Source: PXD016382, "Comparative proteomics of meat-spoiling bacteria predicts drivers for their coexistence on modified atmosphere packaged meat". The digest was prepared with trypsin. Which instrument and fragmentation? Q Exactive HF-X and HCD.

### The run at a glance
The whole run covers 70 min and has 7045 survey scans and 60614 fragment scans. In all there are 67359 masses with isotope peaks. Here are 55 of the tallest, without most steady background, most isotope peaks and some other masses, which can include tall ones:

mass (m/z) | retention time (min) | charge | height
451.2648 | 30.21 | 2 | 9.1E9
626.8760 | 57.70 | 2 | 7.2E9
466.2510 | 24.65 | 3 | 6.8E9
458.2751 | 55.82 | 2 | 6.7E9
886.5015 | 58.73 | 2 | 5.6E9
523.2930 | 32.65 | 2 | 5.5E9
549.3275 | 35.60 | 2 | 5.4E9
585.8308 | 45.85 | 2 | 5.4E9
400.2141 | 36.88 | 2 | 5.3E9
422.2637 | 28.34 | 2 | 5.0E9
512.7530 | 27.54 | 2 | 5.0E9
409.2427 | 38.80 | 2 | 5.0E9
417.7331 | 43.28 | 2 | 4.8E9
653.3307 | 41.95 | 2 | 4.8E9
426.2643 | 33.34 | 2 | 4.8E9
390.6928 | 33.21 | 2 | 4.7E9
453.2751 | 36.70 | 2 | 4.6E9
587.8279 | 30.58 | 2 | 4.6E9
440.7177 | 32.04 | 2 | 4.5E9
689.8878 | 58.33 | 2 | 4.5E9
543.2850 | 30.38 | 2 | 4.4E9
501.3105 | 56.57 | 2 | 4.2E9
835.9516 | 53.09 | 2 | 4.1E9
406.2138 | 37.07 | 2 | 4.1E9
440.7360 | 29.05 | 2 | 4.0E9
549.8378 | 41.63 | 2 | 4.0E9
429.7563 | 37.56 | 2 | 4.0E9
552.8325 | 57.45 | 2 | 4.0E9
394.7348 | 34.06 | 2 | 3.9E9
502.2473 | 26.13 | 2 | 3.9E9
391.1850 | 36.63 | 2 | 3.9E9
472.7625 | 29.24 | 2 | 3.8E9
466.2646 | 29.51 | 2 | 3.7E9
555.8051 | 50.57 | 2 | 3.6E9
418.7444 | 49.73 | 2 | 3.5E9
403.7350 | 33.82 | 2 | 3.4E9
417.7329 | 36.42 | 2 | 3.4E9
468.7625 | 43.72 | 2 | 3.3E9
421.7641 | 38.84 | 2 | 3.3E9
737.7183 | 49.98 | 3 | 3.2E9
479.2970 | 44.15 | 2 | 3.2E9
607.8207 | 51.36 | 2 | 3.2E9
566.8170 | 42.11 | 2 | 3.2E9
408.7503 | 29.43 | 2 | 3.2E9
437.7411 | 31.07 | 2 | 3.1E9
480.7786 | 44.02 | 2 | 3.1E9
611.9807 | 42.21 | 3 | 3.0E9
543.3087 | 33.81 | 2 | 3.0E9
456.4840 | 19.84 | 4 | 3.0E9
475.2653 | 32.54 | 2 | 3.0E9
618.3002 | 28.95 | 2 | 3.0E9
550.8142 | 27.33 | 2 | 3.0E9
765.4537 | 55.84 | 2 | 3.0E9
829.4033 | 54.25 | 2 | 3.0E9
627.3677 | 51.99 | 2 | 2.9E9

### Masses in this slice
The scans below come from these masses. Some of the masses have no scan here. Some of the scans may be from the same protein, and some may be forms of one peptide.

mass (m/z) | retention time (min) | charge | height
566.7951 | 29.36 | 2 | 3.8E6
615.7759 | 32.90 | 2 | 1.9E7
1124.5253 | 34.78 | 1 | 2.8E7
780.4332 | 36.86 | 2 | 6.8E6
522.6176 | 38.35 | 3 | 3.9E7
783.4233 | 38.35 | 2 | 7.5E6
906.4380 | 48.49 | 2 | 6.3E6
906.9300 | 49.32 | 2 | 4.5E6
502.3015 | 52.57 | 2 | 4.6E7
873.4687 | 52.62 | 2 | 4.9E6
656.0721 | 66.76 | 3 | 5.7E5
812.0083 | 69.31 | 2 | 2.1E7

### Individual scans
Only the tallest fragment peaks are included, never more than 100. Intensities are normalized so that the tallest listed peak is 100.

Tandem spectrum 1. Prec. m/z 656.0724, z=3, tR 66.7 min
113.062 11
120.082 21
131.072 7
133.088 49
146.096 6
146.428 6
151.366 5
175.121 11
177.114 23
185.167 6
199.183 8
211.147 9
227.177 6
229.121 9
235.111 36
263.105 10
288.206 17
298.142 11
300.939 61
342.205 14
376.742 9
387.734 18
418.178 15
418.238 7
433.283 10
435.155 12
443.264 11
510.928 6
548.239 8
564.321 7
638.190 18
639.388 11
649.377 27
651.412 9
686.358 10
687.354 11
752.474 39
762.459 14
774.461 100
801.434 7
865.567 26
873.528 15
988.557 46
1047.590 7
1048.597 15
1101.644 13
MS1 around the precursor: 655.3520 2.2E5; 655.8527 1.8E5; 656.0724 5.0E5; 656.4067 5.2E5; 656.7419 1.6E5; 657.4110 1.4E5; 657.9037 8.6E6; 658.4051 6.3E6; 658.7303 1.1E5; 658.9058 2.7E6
Best match: SQKVPVLIIDVPLLFER - 99%
Fragment matches: 120.082 immonium F, 175.121 y1, 199.183 internal LI-CO, 211.147 internal PL, 227.177 internal LI, 229.121 internal ID, 342.205 internal IID, 376.742 b7(2+), 387.734 y6(2+), 433.283 b8(2+), 443.264 b4, 564.321 y4, 639.388 b6, 651.412 internal PVLIID, 752.474 b7, 774.461 y6, 865.567 b8, 873.528 y7, 988.557 y8, 1101.644 y9
Probable second peptide in the scan: DFGDLIFVDLR [z=2] - 263.105 b2, 288.206 y2, 435.155 b4, 548.239 b5, 649.377 y5, 762.459 y6, 1047.590 y9

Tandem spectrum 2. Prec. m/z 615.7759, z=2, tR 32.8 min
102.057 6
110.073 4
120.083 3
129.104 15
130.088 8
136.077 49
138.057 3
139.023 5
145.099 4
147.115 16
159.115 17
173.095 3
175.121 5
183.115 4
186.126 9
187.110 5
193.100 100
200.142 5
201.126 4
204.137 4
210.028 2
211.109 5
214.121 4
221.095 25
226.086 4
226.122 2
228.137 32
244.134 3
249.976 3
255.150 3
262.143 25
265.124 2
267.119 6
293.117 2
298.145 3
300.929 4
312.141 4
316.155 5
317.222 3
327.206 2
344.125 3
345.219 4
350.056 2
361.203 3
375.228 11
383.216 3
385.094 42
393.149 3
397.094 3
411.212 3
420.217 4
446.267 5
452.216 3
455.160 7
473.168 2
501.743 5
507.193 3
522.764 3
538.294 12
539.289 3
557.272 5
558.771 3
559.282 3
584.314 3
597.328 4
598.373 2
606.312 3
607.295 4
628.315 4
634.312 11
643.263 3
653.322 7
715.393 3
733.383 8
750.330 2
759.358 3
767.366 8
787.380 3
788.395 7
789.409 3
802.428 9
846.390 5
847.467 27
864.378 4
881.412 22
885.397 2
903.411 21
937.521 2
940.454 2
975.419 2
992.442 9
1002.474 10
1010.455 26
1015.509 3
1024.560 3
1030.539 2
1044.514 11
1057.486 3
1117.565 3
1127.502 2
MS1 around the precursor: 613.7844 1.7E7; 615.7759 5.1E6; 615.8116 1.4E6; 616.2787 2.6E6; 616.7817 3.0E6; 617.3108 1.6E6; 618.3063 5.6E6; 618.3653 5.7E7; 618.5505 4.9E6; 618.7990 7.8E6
Best match: GYENNDYIDK - 99%
Fragment matches: 102.057 immonium E, 129.104 y1-H2O, 130.088 y1-NH3, 136.077 immonium Y, 147.115 y1, 193.100 a2, 221.095 b2, 244.134 y2-H2O, 262.143 y2, 265.124 internal YE-CO, 293.117 internal YE, 344.125 internal NND, 375.228 y3, 473.168 internal ENND, 507.193 internal NNDY, 538.294 y4, 653.322 y5, 767.366 y6, 864.378 y7-NH3, 881.412 y7, 992.442 y8-H2O, 1010.455 y8
Probable second peptide in the scan: ISDISVGQQQR [z=2] - 175.121 y1, 201.126 b2, 316.155 b3, 715.393 y6, 802.428 y7, 1030.539 y9

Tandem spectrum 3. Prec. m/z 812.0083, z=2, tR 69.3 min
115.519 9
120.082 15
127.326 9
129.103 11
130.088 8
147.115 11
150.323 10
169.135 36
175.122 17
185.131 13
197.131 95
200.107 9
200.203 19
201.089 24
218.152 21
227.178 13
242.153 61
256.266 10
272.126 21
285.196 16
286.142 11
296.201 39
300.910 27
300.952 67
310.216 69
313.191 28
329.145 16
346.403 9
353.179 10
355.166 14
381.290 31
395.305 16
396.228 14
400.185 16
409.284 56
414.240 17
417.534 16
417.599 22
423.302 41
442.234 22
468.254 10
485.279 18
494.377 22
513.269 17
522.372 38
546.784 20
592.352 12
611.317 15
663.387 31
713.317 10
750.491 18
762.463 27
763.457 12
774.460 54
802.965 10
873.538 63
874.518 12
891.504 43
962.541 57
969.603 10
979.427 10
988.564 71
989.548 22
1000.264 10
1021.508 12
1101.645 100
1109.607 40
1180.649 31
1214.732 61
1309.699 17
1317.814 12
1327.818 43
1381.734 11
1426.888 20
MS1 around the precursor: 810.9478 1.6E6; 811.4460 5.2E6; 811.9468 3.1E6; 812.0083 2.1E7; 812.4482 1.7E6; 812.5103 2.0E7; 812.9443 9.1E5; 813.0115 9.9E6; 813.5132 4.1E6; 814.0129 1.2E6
Against scan 1, the neutral mass is about 343.19 Da lighter. Recurring here: that scan's y1, y6, y7, y8 and y9. Moved by the same mass: scan 1's b6 to 296.201 (b3 here), b7 to 409.284 (b4 here), b8 to 522.372 (b5 here).
Best match: VPVLIIDVPLLFER - 99%
Fragment matches: 120.082 immonium F, 169.135 a2, 175.122 y1, 197.131 b2, 296.201 b3, 310.216 internal PVL, 381.290 a4, 409.284 b4, 423.302 internal PVLI, 494.377 a5, 522.372 b5, 750.491 b7, 774.460 y6, 873.538 y7, 988.564 y8, 1101.645 y9, 1214.732 y10, 1327.818 y11, 1426.888 y12

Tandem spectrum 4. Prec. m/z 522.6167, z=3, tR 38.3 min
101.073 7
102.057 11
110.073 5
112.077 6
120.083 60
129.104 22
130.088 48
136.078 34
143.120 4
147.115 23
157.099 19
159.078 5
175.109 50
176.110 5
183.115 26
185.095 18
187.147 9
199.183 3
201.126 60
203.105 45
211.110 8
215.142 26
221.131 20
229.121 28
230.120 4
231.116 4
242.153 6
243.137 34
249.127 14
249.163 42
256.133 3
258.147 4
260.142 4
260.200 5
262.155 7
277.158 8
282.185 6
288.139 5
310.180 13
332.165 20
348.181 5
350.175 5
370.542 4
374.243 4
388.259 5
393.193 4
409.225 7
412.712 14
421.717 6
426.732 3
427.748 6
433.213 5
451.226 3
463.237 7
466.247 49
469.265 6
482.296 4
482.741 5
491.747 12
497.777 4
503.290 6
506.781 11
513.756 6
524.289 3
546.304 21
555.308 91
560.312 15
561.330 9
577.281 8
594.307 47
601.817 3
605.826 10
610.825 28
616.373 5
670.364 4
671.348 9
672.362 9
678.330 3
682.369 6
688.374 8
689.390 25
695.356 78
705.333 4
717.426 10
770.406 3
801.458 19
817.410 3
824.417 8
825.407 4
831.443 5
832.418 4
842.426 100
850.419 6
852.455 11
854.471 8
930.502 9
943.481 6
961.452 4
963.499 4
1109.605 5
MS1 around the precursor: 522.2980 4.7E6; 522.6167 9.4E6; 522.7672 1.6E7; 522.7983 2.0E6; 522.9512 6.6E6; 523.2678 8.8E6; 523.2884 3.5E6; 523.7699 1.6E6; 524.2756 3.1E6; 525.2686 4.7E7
Best match: EVVEPGTHTLENIK - 99%
Fragment matches: 102.057 a1, 110.073 immonium H, 129.104 y1-H2O, 130.088 y1-NH3, 147.115 y1, 201.126 a2, 211.110 b2-H2O, 229.121 b2, 256.133 internal PGT, 260.200 y2, 310.180 b3-H2O, 374.243 y3, 393.193 internal PGTH, 427.748 y7(2+), 469.265 y8-H2O(2+), 497.777 y9-H2O(2+), 503.290 y4, 506.781 y9(2+), 546.304 y10-H2O(2+), 555.308 y10(2+), 610.825 y11-H2O(2+), 616.373 y5, 717.426 y6, 1109.605 y10
Probable second peptide in the scan: TTFTQGFSR [z=2] - 203.105 b2, 262.155 y2, 350.175 b3, 409.225 y3, 451.226 b4, 466.247 y4, 594.307 y5, 695.356 y6, 842.426 y7, 943.481 y8

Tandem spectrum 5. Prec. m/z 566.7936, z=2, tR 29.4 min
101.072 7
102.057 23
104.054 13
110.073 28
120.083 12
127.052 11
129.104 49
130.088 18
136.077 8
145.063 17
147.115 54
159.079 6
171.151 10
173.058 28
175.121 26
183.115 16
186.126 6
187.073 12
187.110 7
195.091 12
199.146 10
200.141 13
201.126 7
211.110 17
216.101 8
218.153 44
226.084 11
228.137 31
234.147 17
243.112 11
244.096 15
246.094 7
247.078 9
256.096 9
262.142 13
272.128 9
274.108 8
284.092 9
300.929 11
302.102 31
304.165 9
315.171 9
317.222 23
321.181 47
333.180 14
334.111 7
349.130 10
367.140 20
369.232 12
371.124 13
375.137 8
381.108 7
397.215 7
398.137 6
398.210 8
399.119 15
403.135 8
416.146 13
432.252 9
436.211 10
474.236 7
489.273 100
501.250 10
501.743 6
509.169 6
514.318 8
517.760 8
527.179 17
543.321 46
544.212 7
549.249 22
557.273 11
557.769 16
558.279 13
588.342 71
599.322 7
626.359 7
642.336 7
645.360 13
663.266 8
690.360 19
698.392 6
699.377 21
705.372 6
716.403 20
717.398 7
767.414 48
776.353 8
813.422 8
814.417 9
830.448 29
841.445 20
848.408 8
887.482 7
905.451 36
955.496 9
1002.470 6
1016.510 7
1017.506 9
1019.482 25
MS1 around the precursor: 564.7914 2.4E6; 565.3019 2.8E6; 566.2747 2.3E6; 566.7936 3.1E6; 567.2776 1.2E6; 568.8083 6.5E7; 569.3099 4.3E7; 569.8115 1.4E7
Best match: INSQM(ox)PLADK - 99%
Fragment matches: 101.072 immonium Q, 104.054 immonium M, 129.104 y1-H2O, 130.088 y1-NH3, 147.115 y1, 200.141 a2, 211.110 b2-NH3, 228.137 b2, 262.142 y2, 315.171 b3, 333.180 y3, 397.215 internal PLAD, 501.250 y9-H2O(2+), 501.743 y9-NH3(2+), 543.321 y5, 558.279 p-NH3(2+), 626.359 y6-CH4SO, 690.360 y6, 905.451 y8, 955.496 y9-CH4SO, 1002.470 y9-NH3

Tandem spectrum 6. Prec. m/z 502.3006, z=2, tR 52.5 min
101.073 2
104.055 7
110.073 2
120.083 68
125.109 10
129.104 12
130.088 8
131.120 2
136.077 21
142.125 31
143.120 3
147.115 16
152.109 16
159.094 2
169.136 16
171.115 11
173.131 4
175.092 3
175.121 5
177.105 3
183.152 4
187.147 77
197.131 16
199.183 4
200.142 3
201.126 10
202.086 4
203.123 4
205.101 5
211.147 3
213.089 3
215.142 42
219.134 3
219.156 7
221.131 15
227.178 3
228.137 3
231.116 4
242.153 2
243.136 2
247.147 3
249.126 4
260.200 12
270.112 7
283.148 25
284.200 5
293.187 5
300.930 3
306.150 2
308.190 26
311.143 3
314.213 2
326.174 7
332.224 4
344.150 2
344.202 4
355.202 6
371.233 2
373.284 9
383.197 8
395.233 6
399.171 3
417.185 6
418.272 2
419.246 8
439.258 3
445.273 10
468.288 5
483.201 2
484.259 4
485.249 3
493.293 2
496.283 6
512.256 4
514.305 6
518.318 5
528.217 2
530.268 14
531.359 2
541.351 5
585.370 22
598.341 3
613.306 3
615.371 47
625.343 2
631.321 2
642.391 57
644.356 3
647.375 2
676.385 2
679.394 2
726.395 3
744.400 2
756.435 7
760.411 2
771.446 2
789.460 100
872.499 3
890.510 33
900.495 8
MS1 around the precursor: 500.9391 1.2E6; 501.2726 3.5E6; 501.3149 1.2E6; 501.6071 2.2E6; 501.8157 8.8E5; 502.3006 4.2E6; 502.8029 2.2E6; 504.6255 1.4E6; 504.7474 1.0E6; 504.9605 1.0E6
Best match: LTFGPDIIK - 99%
Fragment matches: 120.083 immonium F, 129.104 y1-H2O, 130.088 y1-NH3, 147.115 y1, 177.105 internal FG-CO, 187.147 a2, 197.131 b2-H2O, 199.183 internal II-CO, 205.101 internal FG, 213.089 internal PD, 215.142 b2, 221.131 internal TF-CO, 227.178 internal II, 231.116 internal TF-H2O, 249.126 internal TF, 260.200 y2, 270.112 internal GPD, 293.187 y5(2+), 306.150 internal TFG, 326.174 internal PDI, 344.202 b3-H2O, 373.284 y3, 383.197 internal GPDI, 395.233 y7(2+), 417.185 internal FGPD, 439.258 internal PDII, 493.293 p-H2O(2+), 585.370 y5, 613.306 b6-H2O, 631.321 b6, 642.391 y6, 726.395 b7-H2O, 744.400 b7, 771.446 y7-H2O, 789.460 y7, 872.499 y8-H2O, 890.510 y8

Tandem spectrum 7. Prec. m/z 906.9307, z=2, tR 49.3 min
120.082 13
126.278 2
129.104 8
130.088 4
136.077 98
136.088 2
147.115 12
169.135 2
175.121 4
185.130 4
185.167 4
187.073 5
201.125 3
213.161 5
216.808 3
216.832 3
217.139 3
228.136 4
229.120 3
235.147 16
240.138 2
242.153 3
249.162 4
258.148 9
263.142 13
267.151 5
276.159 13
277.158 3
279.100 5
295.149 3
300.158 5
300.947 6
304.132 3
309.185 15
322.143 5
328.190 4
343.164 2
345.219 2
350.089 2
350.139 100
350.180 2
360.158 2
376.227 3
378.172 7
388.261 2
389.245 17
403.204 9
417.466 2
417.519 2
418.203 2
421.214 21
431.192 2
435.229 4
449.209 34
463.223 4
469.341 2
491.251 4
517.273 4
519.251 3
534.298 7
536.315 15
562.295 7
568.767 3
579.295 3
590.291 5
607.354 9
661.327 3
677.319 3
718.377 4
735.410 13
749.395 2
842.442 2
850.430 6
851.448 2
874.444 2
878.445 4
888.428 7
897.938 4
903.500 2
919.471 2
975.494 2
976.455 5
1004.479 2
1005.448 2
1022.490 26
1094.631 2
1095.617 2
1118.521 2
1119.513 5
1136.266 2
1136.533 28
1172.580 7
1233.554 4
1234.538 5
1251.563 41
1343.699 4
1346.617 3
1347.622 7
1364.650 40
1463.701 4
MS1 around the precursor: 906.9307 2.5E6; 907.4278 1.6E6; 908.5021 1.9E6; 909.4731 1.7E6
Best match: ADYVLDNN(deam)GDQAFLEK - 95%
Fragment matches: 120.082 immonium F, 129.104 y1-H2O, 130.088 y1-NH3, 136.077 immonium Y, 147.115 y1, 185.167 internal VL-CO, 187.073 b2, 201.125 internal LD-CO, 213.161 internal VL, 229.120 internal LD, 235.147 internal YV-CO, 258.148 y2-H2O, 263.142 internal YV, 276.159 y2, 279.100 internal DY, 322.143 a3, 328.190 internal VLD, 343.164 internal LDN, 350.139 b3, 376.227 internal YVL, 378.172 internal DYV, 389.245 y3, 421.214 a4, 431.192 b4-H2O, 449.209 b4, 534.298 a5, 536.315 y4, 562.295 b5, 568.767 y10(2+), 607.354 y5, 677.319 b6, 718.377 y6-NH3, 735.410 y6, 850.430 y7, 1004.479 y9-H2O, 1005.448 y9-NH3, 1022.490 y9, 1118.521 y10-H2O, 1119.513 y10-NH3, 1136.533 y10, 1233.554 y11-H2O, 1234.538 y11-NH3, 1251.563 y11, 1347.622 y12-NH3, 1364.650 y12, 1463.701 y13

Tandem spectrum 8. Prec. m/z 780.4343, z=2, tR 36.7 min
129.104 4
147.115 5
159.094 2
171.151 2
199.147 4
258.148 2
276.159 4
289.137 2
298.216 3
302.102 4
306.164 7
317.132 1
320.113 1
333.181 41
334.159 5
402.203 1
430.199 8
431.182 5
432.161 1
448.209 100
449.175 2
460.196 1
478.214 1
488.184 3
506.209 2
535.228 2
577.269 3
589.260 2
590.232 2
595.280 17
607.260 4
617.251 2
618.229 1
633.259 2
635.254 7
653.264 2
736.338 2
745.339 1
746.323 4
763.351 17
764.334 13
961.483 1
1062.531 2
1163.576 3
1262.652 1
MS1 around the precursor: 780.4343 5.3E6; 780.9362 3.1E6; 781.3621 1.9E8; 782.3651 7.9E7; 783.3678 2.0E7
Best match: VVVVTTDSQTQINR - 55% or VVVVTTNSQTQIDR - 35%
Fragment matches (first sequence): 171.151 a2, 199.147 b2, 298.216 b3, 961.483 y8, 1062.531 y9, 1163.576 y10, 1262.652 y11

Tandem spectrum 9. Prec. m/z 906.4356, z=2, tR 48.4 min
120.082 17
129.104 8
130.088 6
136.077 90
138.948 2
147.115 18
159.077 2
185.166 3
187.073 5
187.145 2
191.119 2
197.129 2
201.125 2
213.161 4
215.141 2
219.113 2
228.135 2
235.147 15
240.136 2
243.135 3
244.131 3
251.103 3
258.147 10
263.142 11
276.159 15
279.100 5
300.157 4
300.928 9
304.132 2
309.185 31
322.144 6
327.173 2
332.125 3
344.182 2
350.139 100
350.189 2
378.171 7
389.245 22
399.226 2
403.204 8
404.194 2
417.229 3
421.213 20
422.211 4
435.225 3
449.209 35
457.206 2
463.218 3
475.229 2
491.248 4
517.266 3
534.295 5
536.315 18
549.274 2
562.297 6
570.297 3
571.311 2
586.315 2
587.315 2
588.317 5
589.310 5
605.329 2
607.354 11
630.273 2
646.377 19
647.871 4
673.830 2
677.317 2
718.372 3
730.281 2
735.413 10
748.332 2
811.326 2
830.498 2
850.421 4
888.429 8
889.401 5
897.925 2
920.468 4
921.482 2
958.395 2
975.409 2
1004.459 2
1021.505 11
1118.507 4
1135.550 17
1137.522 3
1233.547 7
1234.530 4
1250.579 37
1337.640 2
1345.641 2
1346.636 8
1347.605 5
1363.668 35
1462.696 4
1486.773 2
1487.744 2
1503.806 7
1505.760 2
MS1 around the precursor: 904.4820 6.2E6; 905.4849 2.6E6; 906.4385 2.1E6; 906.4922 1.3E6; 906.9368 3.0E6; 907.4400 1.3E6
Against scan 7, this peptide measures about 0.99 Da lighter. Shared peaks include that scan's b5, b6, y1, y2, y3, y4, y5 and y6. Shifted by that mass: scan 7's y9 to 1021.505, y10 to 1135.550, y11 to 1250.579, y12 to 1363.668.
Best match: ADYVLDNNGDQAFLEK - 99%
Fragment matches: 120.082 immonium F, 129.104 y1-H2O, 130.088 y1-NH3, 136.077 immonium Y, 147.115 y1, 159.077 a2, 185.166 internal VL-CO, 187.073 b2, 191.119 internal AF-CO, 213.161 internal VL, 215.141 internal LE-CO, 219.113 internal AF, 235.147 internal YV-CO, 243.135 internal LE, 251.103 internal DY-CO, 258.147 y2-H2O, 263.142 internal YV, 276.159 y2, 279.100 internal DY, 322.144 a3, 332.125 b3-H2O, 350.139 b3, 378.171 internal DYV, 389.245 y3, 421.213 a4, 449.209 b4, 534.295 a5, 536.315 y4, 562.297 b5, 607.354 y5, 677.317 b6, 735.413 y6, 897.925 p-NH3(2+), 1021.505 y9, 1135.550 y10, 1233.547 y11-NH3, 1250.579 y11, 1346.636 y12-NH3, 1363.668 y12

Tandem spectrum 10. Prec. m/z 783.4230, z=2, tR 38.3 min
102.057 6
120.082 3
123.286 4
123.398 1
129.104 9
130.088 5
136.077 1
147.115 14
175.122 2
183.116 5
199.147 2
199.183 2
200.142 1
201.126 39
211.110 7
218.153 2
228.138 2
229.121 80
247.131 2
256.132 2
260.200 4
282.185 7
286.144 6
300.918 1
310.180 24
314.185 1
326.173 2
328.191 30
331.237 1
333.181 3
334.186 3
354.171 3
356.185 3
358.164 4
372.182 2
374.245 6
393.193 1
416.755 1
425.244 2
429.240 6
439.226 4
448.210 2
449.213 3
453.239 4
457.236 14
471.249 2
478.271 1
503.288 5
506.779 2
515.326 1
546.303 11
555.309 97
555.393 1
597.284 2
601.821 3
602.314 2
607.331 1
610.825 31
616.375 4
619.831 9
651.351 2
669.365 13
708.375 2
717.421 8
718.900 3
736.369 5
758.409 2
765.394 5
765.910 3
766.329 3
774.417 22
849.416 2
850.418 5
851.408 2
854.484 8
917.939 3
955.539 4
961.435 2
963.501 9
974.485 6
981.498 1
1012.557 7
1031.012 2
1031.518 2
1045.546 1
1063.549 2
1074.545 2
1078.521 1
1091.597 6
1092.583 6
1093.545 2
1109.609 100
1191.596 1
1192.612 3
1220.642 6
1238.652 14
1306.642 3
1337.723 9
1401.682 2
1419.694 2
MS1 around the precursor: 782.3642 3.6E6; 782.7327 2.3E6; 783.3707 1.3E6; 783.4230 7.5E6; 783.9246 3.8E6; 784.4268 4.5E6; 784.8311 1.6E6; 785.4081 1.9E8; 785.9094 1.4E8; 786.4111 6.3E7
The same neutral mass as scan 4, at another charge and at about the same time. Shared peaks include that scan's y2, y3, y4, y5, y6, y9(2+), y10 and y10(2+).
Best match: EVVEPGTHTLENIK - 99%
Fragment matches: 102.057 a1, 129.104 y1-H2O, 130.088 y1-NH3, 147.115 y1, 199.147 internal VV, 200.142 internal NI-CO, 201.126 a2, 211.110 b2-H2O, 228.138 internal NI, 229.121 b2, 256.132 internal PGT, 260.200 y2, 310.180 b3-H2O, 326.173 internal VEP, 328.191 b3, 374.245 y3, 393.193 internal PGTH, 425.244 internal VVEP, 429.240 a4, 439.226 b4-H2O, 457.236 b4, 478.271 y8(2+), 503.288 y4, 506.779 y9(2+), 546.303 y10-H2O(2+), 555.309 y10(2+), 607.331 internal PGTHTL, 610.825 y11-H2O(2+), 616.375 y5, 619.831 y11(2+), 669.365 y12(2+), 717.421 y6, 718.900 y13(2+), 774.417 p-H2O(2+), 849.416 b8, 854.484 y7, 955.539 y8, 1012.557 y9, 1045.546 b10-H2O, 1063.549 b10, 1091.597 y10-H2O, 1092.583 y10-NH3, 1109.609 y10, 1220.642 y11-H2O, 1238.652 y11, 1306.642 b12, 1337.723 y12

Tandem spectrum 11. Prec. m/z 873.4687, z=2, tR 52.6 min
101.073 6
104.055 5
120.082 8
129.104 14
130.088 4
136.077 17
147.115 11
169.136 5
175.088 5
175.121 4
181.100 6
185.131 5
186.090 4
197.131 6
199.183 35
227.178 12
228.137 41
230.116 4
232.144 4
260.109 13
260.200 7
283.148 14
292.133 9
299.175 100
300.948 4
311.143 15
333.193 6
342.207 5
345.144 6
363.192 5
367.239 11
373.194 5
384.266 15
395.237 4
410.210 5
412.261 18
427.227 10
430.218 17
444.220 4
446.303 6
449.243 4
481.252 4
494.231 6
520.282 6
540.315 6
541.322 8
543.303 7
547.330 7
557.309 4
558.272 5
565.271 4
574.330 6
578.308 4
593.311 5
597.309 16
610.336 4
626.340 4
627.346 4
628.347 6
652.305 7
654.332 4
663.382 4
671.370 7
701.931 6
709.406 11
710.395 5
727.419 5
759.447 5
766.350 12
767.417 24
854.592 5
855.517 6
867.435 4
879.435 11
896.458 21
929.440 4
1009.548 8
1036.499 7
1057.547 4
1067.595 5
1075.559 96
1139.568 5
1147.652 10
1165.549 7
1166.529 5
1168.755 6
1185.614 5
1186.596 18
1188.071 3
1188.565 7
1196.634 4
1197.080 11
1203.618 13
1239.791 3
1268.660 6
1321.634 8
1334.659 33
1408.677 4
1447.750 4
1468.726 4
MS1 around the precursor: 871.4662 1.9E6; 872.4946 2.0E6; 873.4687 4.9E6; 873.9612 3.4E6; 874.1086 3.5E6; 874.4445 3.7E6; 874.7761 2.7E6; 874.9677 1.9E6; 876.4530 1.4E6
Best match: LNAIMQPVINSAMTDK - 90%
Fragment matches: 101.073 immonium Q, 104.055 immonium M, 129.104 y1-H2O, 130.088 y1-NH3, 147.115 y1, 169.136 internal PV-CO, 185.131 internal AI, 186.090 internal NA, 197.131 internal PV, 228.137 b2, 260.109 internal MQ, 299.175 b3, 363.192 y3, 373.194 internal IMQ, 384.266 a4, 395.237 b4-NH3, 412.261 b4, 430.218 internal NAIM, 494.231 y4, 543.303 b5, 565.271 y5, 593.311 y11-H2O(2+), 652.305 y6, 654.332 b6-NH3, 671.370 b6, 766.350 y7, 879.435 y8, 1057.547 y10-H2O, 1075.559 y10, 1185.614 y11-H2O, 1186.596 y11-NH3, 1203.618 y11, 1334.659 y12, 1447.750 y13

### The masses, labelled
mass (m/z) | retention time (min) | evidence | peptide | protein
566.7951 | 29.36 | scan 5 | INSQM(ox)PLADK | coaE
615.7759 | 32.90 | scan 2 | GYENNDYIDK | a variant or close relative of coaE
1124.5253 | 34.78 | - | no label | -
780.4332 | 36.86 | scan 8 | VVVVTTDSQTQINR (uncertain) | coaE, if the peptide is right
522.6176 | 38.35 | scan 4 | EVVEPGTHTLENIK | coaE
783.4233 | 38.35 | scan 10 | EVVEPGTHTLENIK | coaE
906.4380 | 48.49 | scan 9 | ADYVLDNNGDQAFLEK | coaE
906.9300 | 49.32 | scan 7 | ADYVLDNN(deam)GDQAFLEK | coaE
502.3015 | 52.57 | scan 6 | LTFGPDIIK | coaE
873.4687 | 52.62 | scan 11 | LNAIMQPVINSAMTDK | a variant or close relative of coaE
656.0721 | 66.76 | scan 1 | SQKVPVLIIDVPLLFER | coaE
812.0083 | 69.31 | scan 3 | VPVLIIDVPLLFER | coaE

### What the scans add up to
- Scans 1, 2, 3, 4, 5, 6, 7, 9, 10 and 11: 8 peptides of Dephospho-CoA kinase (coaE, A0A9Q3SYY1) or of its close relatives. Scan 8 may belong here too.